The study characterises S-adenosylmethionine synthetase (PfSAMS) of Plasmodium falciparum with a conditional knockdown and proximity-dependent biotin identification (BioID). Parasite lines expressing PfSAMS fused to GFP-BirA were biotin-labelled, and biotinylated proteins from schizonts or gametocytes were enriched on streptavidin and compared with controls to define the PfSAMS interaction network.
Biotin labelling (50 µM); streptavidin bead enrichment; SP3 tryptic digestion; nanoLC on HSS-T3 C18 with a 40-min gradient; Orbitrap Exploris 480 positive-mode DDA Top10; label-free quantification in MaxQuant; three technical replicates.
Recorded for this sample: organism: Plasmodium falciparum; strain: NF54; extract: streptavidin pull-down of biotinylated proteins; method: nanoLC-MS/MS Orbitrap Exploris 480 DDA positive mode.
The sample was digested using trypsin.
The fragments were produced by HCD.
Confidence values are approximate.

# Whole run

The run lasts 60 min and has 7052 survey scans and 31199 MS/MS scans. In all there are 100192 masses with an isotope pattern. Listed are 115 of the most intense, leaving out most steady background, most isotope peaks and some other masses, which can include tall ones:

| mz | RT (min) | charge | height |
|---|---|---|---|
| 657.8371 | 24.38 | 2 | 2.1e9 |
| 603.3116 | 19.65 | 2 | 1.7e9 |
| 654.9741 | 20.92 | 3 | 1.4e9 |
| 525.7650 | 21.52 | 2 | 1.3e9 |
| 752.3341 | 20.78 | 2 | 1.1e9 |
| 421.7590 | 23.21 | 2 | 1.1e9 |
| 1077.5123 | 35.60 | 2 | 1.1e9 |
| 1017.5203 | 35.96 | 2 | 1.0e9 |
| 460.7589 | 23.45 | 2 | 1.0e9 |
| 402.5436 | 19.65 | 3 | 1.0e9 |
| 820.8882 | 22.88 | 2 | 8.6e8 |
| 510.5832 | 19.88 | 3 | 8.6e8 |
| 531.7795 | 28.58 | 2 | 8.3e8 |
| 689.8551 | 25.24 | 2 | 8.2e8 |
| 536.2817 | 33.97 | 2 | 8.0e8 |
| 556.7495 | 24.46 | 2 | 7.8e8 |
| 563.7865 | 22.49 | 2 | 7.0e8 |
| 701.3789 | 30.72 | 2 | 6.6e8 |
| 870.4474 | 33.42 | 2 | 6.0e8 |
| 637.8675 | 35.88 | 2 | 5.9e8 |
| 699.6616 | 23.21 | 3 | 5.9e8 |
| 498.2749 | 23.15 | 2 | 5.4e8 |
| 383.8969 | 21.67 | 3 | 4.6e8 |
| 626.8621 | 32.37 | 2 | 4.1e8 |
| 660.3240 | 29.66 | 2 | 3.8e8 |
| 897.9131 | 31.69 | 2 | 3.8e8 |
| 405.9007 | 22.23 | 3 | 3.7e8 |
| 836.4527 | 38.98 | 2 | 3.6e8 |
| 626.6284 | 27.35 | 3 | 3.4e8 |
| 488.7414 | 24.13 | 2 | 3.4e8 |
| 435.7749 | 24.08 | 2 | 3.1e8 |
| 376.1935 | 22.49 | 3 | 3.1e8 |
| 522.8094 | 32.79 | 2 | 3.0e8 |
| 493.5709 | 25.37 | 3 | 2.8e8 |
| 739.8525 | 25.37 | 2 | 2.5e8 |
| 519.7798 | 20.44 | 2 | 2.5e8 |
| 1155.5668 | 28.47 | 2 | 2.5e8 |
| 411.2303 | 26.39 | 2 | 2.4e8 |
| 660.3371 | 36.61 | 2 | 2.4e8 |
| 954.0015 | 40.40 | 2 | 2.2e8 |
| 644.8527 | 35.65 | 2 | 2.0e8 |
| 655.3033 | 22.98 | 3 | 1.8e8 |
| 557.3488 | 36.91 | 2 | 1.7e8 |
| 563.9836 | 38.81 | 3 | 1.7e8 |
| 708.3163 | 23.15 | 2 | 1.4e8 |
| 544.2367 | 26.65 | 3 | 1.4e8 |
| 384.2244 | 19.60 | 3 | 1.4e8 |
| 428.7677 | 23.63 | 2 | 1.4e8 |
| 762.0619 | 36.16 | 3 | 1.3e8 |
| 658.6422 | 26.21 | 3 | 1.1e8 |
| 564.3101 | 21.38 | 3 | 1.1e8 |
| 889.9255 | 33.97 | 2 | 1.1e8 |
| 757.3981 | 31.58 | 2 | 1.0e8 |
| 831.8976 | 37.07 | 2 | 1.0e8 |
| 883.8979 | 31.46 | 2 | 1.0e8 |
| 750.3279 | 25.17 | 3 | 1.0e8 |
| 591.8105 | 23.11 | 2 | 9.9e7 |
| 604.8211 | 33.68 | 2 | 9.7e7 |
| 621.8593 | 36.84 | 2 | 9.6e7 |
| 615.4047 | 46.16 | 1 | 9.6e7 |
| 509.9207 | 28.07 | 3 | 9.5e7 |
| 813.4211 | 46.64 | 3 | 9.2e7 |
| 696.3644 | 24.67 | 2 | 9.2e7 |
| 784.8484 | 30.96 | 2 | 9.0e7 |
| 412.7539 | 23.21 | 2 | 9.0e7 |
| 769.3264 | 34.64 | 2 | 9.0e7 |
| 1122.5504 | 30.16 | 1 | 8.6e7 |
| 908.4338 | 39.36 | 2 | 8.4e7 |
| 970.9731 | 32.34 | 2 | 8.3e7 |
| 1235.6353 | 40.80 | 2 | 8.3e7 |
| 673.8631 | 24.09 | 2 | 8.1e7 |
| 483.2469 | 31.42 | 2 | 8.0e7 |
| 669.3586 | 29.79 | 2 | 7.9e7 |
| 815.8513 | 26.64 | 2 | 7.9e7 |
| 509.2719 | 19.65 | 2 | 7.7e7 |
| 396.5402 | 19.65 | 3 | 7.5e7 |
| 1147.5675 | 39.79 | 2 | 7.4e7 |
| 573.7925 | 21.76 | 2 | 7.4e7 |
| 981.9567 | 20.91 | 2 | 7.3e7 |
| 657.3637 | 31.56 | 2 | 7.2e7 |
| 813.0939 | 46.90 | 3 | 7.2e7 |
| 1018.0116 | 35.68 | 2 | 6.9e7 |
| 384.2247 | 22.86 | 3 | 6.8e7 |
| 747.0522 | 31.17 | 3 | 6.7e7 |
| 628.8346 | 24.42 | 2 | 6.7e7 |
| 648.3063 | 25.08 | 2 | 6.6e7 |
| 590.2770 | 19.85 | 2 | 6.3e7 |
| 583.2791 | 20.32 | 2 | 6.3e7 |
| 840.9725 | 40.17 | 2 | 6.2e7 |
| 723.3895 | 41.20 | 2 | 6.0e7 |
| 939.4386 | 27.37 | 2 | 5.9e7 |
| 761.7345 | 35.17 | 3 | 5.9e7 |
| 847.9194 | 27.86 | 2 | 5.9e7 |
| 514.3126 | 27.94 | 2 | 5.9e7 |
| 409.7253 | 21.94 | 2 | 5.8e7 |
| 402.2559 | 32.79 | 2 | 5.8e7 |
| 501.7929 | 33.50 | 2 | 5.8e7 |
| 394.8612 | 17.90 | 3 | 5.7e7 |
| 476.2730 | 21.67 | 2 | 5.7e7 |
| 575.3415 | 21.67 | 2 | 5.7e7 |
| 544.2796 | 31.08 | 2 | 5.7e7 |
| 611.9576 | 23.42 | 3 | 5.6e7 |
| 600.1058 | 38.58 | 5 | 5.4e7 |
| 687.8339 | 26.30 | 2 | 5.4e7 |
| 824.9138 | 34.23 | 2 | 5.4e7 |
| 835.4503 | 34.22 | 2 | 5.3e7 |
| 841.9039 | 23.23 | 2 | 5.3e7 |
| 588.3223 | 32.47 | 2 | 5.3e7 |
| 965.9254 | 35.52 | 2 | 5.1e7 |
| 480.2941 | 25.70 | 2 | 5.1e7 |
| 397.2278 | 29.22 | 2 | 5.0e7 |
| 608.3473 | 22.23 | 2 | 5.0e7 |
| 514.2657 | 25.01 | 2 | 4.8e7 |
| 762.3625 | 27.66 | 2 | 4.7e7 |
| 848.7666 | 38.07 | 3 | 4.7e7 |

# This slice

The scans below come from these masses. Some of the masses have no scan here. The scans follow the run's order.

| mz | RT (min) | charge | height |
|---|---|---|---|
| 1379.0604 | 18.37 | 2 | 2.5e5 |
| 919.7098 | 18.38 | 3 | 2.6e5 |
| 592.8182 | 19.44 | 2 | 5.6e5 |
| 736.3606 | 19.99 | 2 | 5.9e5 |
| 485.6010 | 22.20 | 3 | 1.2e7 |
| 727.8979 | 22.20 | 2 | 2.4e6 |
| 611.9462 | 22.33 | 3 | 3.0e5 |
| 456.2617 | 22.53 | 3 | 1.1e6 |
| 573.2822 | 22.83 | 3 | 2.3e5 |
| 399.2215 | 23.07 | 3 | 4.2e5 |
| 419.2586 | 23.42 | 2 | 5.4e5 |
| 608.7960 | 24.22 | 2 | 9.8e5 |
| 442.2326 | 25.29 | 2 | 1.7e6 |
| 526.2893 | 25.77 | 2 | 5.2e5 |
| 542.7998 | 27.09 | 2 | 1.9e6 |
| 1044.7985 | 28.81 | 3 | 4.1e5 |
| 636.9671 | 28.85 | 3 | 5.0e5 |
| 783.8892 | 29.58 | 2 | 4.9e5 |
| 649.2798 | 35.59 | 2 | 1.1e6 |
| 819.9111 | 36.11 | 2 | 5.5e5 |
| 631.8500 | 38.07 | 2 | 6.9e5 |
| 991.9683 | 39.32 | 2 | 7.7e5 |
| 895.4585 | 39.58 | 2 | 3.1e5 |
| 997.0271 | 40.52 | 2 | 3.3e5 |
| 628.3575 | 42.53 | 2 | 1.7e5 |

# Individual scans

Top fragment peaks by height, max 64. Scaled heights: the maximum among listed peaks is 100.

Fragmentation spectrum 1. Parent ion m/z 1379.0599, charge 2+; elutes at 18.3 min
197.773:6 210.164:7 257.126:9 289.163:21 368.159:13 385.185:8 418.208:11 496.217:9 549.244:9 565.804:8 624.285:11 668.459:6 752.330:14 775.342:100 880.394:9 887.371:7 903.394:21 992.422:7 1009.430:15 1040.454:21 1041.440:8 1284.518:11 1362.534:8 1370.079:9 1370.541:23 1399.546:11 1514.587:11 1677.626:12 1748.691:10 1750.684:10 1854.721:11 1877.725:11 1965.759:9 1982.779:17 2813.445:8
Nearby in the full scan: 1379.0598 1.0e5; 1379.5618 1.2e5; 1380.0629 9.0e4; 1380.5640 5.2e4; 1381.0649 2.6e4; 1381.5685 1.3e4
Interpreted peaks: QQ internal (257.126), y3+ (289.163), b3+ (368.159), QQQ internal (385.185), y4+ (418.208), b4+ (496.217), y5+ (549.244), b5+ (624.285), b6+ (752.330), y7+ (775.342), b7+ (880.394), y8+ (903.394), b8-NH3+ (992.422), b8+ (1009.430), y9+ (1040.454), y11+ (1284.518), prec-H2O++ (1370.079), prec-NH3++ (1370.541), y12+ (1399.546), y13+ (1514.587), y14+ (1677.626), y15+ (1748.691), b15+ (1854.721), y16+ (1877.725), b16-NH3+ (1965.759), b16+ (1982.779)
First choice: [Gln->pyro-Glu]-QQQQQQQEAYDDEDHQPEMEGGR
Probability: 99%

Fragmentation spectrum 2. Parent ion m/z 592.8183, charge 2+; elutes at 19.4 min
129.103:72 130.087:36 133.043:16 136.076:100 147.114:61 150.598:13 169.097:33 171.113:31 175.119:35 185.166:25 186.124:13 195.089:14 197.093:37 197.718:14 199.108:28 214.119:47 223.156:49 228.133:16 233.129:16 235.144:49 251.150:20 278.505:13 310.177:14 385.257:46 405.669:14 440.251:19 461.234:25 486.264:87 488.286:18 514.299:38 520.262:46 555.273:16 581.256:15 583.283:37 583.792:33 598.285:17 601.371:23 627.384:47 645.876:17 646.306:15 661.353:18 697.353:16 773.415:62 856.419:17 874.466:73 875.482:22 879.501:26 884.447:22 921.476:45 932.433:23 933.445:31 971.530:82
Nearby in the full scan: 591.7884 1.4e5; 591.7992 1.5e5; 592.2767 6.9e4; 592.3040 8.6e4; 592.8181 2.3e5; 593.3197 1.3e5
Interpreted peaks: y1-H2O+ (129.103), y1-NH3+ (130.087), y1+ (147.114), a2+ (186.124), b2-NH3+ (197.093), b2+ (214.119), y9++ (486.264), y4+ (488.286), PTGDIN internal (598.285), y5+ (601.371), b7+ (697.353), y7+ (773.415), y8+ (874.466), y9+ (971.530)
First choice: VNPTGDINVQK
Probability: 99%

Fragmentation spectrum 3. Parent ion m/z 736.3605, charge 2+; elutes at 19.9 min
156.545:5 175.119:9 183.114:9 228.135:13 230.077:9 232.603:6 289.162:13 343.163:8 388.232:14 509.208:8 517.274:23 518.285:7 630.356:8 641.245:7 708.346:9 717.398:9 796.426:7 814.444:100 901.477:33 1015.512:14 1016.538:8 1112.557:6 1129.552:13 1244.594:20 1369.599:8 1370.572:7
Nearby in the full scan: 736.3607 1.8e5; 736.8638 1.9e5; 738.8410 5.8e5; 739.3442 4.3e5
Interpreted peaks: y1+ (175.119), b2+ (228.135), ND internal (230.077), y2+ (289.162), b3+ (343.163), y3+ (388.232), y4+ (517.274), y5+ (630.356), b6-NH3+ (641.245), y6+ (717.398), y7-H2O+ (796.426), y7+ (814.444), y8+ (901.477), y9+ (1015.512), y10+ (1129.552), y11+ (1244.594)
First choice: LNDNNSPSIEVNR
Probability: 99%

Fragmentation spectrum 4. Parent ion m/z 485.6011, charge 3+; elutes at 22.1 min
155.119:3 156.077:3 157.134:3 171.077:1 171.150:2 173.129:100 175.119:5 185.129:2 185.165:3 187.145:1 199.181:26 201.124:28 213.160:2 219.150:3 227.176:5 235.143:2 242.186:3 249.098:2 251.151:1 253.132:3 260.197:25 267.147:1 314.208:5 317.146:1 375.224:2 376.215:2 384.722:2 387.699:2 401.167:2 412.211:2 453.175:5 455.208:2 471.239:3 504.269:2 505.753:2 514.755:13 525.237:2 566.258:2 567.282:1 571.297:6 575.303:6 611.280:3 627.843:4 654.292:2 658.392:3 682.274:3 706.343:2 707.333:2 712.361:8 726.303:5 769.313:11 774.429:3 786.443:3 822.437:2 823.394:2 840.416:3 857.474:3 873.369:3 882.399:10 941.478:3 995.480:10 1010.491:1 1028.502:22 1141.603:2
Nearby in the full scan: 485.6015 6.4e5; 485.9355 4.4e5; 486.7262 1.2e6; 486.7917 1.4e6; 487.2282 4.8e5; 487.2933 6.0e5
Interpreted peaks: a2+ (173.129), VL-CO internal (185.165), LI-CO internal (199.181), b2+ (201.124), VL internal (213.160), LI internal (227.176), y2-H2O+ (242.186), y2+ (260.197), b3+ (314.208), STQ internal (317.146), y3+ (375.224), HAED internal (453.175), y8++ (471.239), y4+ (504.269), y9-H2O++ (505.753), y9++ (514.755), y10++ (571.297), y5+ (575.303), y11++ (627.843), y6+ (712.361), y7-NH3+ (823.394), y7+ (840.416), y8+ (941.478), y9-H2O+ (1010.491), y9+ (1028.502)
First choice: TVLISTQHAEDIK
Probability: 99%

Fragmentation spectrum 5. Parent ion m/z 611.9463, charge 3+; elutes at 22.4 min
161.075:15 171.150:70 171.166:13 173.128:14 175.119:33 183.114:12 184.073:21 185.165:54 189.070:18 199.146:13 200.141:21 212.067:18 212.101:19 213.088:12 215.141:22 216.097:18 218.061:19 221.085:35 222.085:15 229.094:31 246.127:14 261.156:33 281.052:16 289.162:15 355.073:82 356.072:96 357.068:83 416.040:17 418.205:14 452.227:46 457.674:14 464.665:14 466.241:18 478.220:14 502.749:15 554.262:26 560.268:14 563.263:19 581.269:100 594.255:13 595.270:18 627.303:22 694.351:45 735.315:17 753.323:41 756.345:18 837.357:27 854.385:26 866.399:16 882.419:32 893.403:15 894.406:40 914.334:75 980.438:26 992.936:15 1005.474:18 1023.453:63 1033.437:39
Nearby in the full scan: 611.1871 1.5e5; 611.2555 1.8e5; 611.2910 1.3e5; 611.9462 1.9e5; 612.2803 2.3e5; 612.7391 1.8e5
Interpreted peaks: y1+ (175.119), b2+ (216.097), y2+ (289.162), y3+ (452.227), b4+ (466.241), b5-H2O+ (563.263), b5+ (581.269), y5+ (694.351), b7-H2O+ (735.315), b7+ (753.323), y6-NH3+ (837.357), y6+ (854.385), b8+ (866.399), b9+ (980.438)
First choice: TNIHDN[Deamidated]GINC[Carbamidomethyl]LEYNR
Probability: 90%

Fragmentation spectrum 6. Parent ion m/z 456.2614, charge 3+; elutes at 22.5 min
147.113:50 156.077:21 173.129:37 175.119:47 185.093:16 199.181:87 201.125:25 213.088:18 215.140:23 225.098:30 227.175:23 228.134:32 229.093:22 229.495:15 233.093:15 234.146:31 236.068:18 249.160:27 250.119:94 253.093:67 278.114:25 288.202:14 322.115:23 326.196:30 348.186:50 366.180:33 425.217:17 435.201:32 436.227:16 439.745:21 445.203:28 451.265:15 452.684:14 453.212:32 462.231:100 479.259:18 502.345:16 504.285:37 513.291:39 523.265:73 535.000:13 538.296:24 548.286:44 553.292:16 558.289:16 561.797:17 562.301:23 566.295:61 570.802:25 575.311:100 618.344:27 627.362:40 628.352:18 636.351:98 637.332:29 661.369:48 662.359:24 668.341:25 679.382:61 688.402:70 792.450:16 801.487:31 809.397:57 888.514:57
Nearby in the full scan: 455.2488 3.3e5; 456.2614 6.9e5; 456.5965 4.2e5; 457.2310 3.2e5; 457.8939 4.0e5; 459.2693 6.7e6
Interpreted peaks: y1+ (147.113), SI-CO internal (173.129), a2+ (199.181), SI internal (201.125), HS internal (225.098), b2+ (227.175), IN internal (228.134), NN internal (229.093), y2+ (234.146), DH internal (253.093), y3+ (348.186), IDH internal (366.180), y4-NH3+ (445.203), a4+ (451.265), IDHS internal (453.212), y4+ (462.231), b4+ (479.259), y9-H2O++ (504.285), y9++ (513.291), a5+ (538.296), b5-H2O+ (548.286), y5-NH3+ (558.289), y10-H2O++ (561.797), y10-NH3++ (562.301), b5+ (566.295), y10++ (570.802), y5+ (575.311), y11-H2O++ (618.344), b6-H2O+ (661.369), b6+ (679.382), y6+ (688.402), b7+ (792.450), y7+ (801.487), y8+ (888.514)
First choice: IIDHSIIINNSK
Probability: 99%

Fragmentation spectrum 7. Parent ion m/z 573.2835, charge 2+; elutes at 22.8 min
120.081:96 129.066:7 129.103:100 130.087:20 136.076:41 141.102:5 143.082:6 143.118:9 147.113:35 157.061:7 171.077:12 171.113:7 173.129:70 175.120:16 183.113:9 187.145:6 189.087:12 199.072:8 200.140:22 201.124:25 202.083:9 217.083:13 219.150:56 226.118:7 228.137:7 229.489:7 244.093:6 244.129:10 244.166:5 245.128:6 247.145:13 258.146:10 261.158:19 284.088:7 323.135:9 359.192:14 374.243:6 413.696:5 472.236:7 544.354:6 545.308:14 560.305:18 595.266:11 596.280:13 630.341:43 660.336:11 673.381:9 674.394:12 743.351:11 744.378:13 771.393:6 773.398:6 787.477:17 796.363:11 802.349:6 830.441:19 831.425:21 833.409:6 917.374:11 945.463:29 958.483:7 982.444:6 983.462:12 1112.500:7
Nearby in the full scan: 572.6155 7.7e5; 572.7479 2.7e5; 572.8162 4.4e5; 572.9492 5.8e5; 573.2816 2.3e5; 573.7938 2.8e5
Interpreted peaks: none
First choice: no reliable match

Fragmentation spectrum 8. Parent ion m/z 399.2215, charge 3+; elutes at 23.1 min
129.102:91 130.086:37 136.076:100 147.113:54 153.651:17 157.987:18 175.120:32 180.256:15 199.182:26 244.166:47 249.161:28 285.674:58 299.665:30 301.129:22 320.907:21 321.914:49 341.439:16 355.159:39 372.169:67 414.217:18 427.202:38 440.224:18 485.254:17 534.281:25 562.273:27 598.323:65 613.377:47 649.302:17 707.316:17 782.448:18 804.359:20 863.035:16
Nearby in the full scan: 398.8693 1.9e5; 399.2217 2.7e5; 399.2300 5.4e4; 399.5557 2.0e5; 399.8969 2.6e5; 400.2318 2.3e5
Interpreted peaks: y1-H2O+ (129.102), y1-NH3+ (130.086), immonium Y (136.076), y1+ (147.113), y2+ (244.166), b3+ (372.169), YHL internal (414.217), b4+ (485.254)
First choice: AYHLLPEQPK
Probability: 99%

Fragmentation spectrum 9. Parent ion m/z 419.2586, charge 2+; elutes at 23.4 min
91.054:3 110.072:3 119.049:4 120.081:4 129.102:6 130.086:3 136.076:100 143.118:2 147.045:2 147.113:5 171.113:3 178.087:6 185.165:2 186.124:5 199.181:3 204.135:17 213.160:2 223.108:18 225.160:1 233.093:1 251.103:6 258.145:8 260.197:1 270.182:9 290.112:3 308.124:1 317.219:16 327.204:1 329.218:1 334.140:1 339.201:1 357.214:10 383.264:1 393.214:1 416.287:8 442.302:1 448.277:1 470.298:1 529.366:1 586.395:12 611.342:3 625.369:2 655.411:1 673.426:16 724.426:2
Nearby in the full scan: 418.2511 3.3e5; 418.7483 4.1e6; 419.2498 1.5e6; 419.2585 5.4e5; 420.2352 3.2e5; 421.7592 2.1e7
Interpreted peaks: y1-H2O+ (129.102), y1-NH3+ (130.086), immonium Y (136.076), y1+ (147.113), a2+ (199.181), y2+ (260.197), y4+ (448.277), y5+ (611.342), y6+ (724.426)
First choice: ILYSTLK
Probability: 98%
Likely co-fragmented peptide: YSGIVIGK [z=2] - y2+ (204.135), b2+ (251.103), b3+ (308.124), y3+ (317.219), y4+ (416.287), y6+ (586.395), y7+ (673.426)

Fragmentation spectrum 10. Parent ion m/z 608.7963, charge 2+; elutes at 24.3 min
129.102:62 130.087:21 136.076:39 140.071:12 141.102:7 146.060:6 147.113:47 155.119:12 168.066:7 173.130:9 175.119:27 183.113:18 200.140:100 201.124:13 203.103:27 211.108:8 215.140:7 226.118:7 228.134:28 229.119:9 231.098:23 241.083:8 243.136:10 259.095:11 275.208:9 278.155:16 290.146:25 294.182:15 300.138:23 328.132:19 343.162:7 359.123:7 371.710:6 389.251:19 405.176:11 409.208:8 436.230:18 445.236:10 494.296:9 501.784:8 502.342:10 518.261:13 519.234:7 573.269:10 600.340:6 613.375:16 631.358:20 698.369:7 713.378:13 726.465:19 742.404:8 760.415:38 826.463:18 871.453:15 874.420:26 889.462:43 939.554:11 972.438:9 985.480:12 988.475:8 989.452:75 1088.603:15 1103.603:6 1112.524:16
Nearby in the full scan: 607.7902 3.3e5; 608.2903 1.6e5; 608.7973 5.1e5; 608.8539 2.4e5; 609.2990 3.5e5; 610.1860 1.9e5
Interpreted peaks: y1+ (175.119), a2+ (200.140), b2-NH3+ (211.108), b2+ (228.134), y2+ (290.146), b3+ (343.162), DNE internal (359.123), y3+ (405.176), y4+ (518.261), y7+ (874.420), y8-NH3+ (972.438), y8+ (989.452)
First choice: NIDNELIDDR
Probability: 99%

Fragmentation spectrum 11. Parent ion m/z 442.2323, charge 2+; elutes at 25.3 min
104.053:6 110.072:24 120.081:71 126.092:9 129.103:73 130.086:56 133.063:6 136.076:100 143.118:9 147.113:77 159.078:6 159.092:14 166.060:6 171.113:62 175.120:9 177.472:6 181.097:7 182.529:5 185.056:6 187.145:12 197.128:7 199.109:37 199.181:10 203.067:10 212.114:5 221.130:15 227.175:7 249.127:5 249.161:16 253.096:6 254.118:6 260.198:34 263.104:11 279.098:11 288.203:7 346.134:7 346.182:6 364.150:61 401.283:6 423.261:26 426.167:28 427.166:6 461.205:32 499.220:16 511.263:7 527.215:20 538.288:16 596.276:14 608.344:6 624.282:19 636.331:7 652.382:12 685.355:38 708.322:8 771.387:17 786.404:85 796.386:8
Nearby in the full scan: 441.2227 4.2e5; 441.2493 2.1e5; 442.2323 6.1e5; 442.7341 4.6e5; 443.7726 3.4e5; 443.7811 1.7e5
Interpreted peaks: immonium F (120.081), y1-H2O+ (129.103), y1-NH3+ (130.086), immonium Y (136.076), y1+ (147.113), a2+ (171.113), b2-H2O+ (181.097), b2+ (199.109), y2+ (260.198), FD internal (263.104), DY internal (279.098), TFD internal (364.150), y3+ (423.261), FDY internal (426.167), b4+ (461.205), TFDY internal (527.215), y4+ (538.288), y5+ (685.355), y6+ (786.404)
First choice: PTFDYIK
Probability: 99%

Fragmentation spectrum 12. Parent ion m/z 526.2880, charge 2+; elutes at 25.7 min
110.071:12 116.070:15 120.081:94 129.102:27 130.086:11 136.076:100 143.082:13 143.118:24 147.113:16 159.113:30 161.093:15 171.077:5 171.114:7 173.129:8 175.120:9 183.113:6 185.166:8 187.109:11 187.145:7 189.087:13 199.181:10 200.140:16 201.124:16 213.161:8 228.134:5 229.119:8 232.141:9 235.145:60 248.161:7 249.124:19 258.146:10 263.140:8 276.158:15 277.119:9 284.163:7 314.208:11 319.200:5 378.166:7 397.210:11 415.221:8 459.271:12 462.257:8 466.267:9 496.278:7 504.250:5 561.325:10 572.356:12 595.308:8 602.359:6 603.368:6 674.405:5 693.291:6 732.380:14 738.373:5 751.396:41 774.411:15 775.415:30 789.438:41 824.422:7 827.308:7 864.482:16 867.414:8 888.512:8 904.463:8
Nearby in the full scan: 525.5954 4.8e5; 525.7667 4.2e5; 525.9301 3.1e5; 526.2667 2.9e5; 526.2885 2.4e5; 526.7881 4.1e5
Interpreted peaks: y1-H2O+ (129.102), y1-NH3+ (130.086), immonium Y (136.076), y1+ (147.113), a2+ (235.145), y2-H2O+ (258.146), b2+ (263.140), y2+ (276.158), b3+ (378.166), DIVS internal (415.221), y4+ (462.257), y5+ (561.325), y6+ (674.405), y7+ (789.438), y8+ (888.512)
First choice: YVDIVSVEK
Probability: 99%

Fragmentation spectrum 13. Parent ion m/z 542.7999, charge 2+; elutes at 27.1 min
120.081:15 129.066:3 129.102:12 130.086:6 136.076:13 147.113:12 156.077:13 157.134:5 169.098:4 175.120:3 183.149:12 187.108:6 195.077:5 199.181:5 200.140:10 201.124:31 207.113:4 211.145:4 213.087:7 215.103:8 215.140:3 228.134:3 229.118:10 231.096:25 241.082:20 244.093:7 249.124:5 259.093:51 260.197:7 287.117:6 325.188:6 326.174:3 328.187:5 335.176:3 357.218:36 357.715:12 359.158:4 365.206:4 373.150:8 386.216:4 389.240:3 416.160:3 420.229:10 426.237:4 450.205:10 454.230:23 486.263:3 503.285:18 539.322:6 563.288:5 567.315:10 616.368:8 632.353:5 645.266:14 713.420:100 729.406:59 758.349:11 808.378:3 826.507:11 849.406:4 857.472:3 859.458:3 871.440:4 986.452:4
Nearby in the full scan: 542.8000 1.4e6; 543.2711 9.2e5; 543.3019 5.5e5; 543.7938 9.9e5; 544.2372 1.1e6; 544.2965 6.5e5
Interpreted peaks: y1-H2O+ (129.102), y1-NH3+ (130.086), y1+ (147.113), IP-CO internal (183.149), IN-CO internal (200.140), IP internal (211.145), IN internal (228.134), a2+ (231.096), b2-H2O+ (241.082), NE internal (244.093), b2+ (259.093), y2+ (260.197), PIN internal (325.188), y6++ (357.218), y3+ (389.240), PINE internal (454.230), y4+ (503.285), PINEL internal (567.315), y5+ (616.368), y6+ (713.420), b7-NH3+ (808.378), y7+ (826.507)
First choice: EEIPINELK
Probability: 99%

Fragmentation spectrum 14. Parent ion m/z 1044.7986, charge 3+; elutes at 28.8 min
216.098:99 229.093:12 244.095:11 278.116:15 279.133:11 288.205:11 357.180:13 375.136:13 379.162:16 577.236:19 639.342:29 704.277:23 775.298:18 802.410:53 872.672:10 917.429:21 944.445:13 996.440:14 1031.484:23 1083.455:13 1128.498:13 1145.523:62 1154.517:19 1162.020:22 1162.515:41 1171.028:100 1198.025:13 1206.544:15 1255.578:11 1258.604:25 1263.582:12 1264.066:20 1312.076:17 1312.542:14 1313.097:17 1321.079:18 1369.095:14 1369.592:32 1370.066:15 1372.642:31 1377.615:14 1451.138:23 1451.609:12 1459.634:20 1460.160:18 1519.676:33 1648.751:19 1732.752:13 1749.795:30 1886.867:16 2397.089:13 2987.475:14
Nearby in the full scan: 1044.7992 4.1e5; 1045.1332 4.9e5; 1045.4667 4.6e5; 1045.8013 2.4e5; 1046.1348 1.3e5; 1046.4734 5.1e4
Interpreted peaks: none
First choice: not identified

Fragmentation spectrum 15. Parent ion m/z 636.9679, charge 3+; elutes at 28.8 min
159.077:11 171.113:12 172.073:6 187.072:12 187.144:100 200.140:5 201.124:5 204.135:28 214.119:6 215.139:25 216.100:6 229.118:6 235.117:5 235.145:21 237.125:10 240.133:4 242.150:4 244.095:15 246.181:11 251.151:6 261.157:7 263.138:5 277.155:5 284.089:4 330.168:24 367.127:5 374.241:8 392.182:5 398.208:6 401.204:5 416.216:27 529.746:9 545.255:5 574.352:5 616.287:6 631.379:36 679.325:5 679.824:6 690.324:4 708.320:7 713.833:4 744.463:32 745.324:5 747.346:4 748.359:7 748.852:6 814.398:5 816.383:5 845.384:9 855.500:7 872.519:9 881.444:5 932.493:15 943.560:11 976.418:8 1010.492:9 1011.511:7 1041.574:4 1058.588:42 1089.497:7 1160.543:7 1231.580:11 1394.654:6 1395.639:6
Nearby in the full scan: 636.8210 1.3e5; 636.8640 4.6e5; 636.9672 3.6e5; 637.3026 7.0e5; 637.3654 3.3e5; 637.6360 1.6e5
Interpreted peaks: b2+ (171.113), y2+ (204.135), y4+ (416.216), y5+ (545.255), y11++ (616.287), y6+ (708.320), b13++ (747.346), y13++ (748.359), y7+ (845.384), y8+ (976.418), y9+ (1089.497), y10+ (1160.543), y11+ (1231.580), y12+ (1394.654)
First choice: IGNETYAALMHYEPN[Deamidated]GK
Probability: 98%

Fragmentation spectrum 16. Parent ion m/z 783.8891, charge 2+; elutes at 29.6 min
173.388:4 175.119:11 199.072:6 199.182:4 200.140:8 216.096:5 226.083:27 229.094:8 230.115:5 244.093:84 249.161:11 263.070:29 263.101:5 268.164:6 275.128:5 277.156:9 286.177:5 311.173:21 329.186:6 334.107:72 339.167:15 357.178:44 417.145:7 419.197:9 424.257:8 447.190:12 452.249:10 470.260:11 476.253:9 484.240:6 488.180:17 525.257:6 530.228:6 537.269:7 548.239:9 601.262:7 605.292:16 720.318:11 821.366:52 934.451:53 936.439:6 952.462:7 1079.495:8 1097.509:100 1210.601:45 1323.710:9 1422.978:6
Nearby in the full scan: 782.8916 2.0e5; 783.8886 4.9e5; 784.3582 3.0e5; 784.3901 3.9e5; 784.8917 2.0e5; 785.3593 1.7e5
Interpreted peaks: y1+ (175.119), a2+ (216.096), b2-H2O+ (226.083), b2+ (244.093), IY-CO internal (249.161), IY internal (277.156), a3+ (329.186), b3-H2O+ (339.167), b3+ (357.178), b4-H2O+ (452.249), b4+ (470.260), y4+ (476.253), y5+ (605.292), y6+ (720.318), y7+ (821.366), y8+ (934.451), y9-H2O+ (1079.495), y9+ (1097.509), y10+ (1210.601)
First choice: ENIIYLTDEEATR
Probability: 99%

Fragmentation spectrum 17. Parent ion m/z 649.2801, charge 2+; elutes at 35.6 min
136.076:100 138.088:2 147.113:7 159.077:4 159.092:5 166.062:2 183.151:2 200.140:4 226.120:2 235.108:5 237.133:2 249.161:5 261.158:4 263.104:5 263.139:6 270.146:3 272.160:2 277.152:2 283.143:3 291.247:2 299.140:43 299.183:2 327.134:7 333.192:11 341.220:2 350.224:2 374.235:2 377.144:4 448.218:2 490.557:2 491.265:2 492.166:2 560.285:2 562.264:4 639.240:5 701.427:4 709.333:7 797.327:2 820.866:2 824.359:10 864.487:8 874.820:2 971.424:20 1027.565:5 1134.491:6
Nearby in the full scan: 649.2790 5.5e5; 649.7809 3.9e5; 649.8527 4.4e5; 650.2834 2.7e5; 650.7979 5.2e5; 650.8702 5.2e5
Interpreted peaks: immonium Y (136.076), y1+ (147.113), immonium W (159.092), FD-CO internal (235.108), FD internal (263.104), a2+ (299.140), b2+ (327.134), y2+ (333.192), DFN internal (377.144), y3+ (448.218), y4+ (562.264), y5+ (709.333), y6+ (824.359), y7+ (971.424), y8+ (1134.491)
First choice: YYFDFNDWK
Probability: 99%

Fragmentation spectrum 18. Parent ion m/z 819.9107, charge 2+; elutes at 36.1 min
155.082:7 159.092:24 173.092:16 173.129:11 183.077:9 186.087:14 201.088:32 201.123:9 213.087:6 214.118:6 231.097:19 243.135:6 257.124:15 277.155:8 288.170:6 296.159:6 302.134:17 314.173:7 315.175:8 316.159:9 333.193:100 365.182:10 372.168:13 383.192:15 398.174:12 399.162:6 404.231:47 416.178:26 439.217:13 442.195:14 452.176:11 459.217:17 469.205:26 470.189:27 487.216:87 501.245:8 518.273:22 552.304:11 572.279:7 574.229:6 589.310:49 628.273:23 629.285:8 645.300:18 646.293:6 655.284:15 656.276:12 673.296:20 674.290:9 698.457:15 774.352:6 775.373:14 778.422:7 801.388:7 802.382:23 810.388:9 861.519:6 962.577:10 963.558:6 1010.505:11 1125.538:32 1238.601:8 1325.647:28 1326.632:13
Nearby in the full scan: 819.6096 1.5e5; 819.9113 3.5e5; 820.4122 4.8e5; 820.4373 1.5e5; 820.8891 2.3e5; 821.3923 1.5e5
Interpreted peaks: a2+ (173.092), b2-H2O+ (183.077), b2+ (201.088), b3-H2O+ (296.159), b3+ (314.173), b4-H2O+ (383.192), y3+ (439.217), y4+ (552.304), y6+ (810.388), y8+ (1010.505), y9+ (1125.538), y10+ (1238.601), y11+ (1325.647)
First choice: EAISIDSLEEIYEK
Probability: 99%

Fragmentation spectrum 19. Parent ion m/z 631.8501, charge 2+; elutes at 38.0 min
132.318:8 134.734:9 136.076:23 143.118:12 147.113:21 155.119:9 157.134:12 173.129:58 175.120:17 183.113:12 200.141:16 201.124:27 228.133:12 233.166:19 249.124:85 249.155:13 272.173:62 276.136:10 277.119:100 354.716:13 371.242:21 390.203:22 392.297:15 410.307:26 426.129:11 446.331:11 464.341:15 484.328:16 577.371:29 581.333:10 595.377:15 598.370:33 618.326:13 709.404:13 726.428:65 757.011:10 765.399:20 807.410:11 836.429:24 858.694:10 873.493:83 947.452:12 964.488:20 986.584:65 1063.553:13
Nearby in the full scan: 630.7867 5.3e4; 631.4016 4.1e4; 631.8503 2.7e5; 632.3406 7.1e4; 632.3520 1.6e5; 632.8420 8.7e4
Interpreted peaks: y1+ (175.120), NI-CO internal (200.141), NI internal (228.133), a2+ (249.124), y2+ (272.173), FQ internal (276.136), b2+ (277.119), y3+ (371.242), b3+ (390.203), y4+ (484.328), y5+ (598.370), y6-NH3+ (709.404), y6+ (726.428), y7+ (873.493), y8+ (986.584)
First choice: FELFQNIVPR
Probability: 99%

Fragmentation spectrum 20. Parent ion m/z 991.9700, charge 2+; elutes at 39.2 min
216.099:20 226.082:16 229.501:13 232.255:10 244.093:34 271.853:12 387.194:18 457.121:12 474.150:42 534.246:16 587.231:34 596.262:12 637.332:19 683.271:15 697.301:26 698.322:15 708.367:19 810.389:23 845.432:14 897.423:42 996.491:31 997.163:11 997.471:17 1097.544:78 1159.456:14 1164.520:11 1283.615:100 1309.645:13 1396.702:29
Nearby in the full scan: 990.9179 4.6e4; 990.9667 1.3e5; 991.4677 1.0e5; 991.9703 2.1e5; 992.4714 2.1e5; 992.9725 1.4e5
Interpreted peaks: a2+ (216.099), b2-H2O+ (226.082), b2+ (244.093), y3-H2O+ (387.194), b4-NH3+ (457.121), b4+ (474.150), y4+ (534.246), b5+ (587.231), y5+ (697.301), y6+ (810.389), y7+ (897.423), y8+ (996.491), y9+ (1097.544), y10+ (1283.615), y11+ (1396.702)
First choice: NEDDLLWTVSLYEEEK
Probability: 99%

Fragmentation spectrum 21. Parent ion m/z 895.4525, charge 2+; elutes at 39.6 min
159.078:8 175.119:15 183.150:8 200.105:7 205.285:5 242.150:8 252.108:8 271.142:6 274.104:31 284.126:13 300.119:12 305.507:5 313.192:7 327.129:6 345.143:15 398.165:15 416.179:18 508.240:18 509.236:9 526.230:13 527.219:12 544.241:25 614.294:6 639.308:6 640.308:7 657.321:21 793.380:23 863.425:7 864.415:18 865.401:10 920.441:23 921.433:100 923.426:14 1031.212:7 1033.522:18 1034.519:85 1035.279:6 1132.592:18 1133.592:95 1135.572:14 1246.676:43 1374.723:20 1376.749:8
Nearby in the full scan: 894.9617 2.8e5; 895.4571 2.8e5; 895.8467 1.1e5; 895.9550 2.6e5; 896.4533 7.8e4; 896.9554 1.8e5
Interpreted peaks: b2+ (159.078), y1+ (175.119), AQ internal (200.105), QI internal (242.150), AAQ internal (271.142), b3+ (274.104), AQI internal (313.192), b4-H2O+ (327.129), b4+ (345.143), b5-H2O+ (398.165), b5+ (416.179), y4+ (508.240), b6-H2O+ (526.230), b6-NH3+ (527.219), b6+ (544.241), b7-H2O+ (639.308), b7-NH3+ (640.308), b7+ (657.321), y7+ (793.380), y8+ (864.415), y9+ (921.433), y10+ (1034.519), y11+ (1133.592), y12+ (1246.676), y13+ (1374.723)
First choice: TGDAAQIVIGAGIN[Deamidated]MAMR
Probability: 95%

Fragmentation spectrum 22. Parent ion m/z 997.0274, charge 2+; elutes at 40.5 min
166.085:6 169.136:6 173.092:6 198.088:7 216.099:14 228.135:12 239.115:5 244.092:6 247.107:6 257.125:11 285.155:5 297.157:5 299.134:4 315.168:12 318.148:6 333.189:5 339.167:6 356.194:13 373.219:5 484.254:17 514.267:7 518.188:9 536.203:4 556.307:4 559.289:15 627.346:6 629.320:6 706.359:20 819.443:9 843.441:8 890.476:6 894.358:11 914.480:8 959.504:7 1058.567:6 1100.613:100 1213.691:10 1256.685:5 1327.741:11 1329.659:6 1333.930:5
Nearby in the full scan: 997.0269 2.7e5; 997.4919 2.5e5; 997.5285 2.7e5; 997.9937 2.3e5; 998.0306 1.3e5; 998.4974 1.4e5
Interpreted peaks: y1+ (166.085), b3+ (228.135), b4-NH3+ (339.167), b4+ (356.194), b5+ (484.254), b8+ (843.441), b9+ (914.480)
First choice: AGVQQPVYATIGSGIVNTAF
Probability: 90%

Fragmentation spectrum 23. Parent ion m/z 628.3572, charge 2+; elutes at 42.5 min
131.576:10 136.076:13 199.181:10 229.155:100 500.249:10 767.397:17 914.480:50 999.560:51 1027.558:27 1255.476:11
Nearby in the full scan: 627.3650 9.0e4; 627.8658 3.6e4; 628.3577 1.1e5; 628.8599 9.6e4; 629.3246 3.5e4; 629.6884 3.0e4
Interpreted peaks: y2+ (229.155), b4+ (500.249), b7+ (767.397), b8+ (914.480), a9+ (999.560), b9+ (1027.558)
First choice: LRDDGPLFIPL
Probability: 90%

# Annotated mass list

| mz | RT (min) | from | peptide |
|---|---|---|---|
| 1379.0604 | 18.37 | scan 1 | [Gln->pyro-Glu]-QQQQQQQEAYDDEDHQPEMEGGR |
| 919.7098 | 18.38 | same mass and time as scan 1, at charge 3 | [Gln->pyro-Glu]-QQQQQQQEAYDDEDHQPEMEGGR |
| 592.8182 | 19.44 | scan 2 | VNPTGDINVQK |
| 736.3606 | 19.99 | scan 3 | LNDNNSPSIEVNR |
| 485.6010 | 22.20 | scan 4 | TVLISTQHAEDIK |
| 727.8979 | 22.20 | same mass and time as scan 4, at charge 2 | TVLISTQHAEDIK |
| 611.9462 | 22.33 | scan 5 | TNIHDN[Deamidated]GINC[Carbamidomethyl]LEYNR |
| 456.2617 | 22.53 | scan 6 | IIDHSIIINNSK |
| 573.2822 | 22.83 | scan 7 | unlabelled |
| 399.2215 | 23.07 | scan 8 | AYHLLPEQPK |
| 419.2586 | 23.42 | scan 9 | ILYSTLK |
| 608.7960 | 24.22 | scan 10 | NIDNELIDDR |
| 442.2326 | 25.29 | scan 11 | PTFDYIK |
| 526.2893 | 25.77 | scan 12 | YVDIVSVEK |
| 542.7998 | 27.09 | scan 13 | EEIPINELK |
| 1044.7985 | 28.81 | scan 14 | unlabelled |
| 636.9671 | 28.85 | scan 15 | IGNETYAALMHYEPN[Deamidated]GK |
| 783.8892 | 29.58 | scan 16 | ENIIYLTDEEATR |
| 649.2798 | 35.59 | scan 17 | YYFDFNDWK |
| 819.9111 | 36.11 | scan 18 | EAISIDSLEEIYEK |
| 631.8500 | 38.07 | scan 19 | FELFQNIVPR |
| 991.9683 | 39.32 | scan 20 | NEDDLLWTVSLYEEEK |
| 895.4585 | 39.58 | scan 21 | TGDAAQIVIGAGIN[Deamidated]MAMR |
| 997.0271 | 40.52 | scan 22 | AGVQQPVYATIGSGIVNTAF |
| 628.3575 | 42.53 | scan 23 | LRDDGPLFIPL |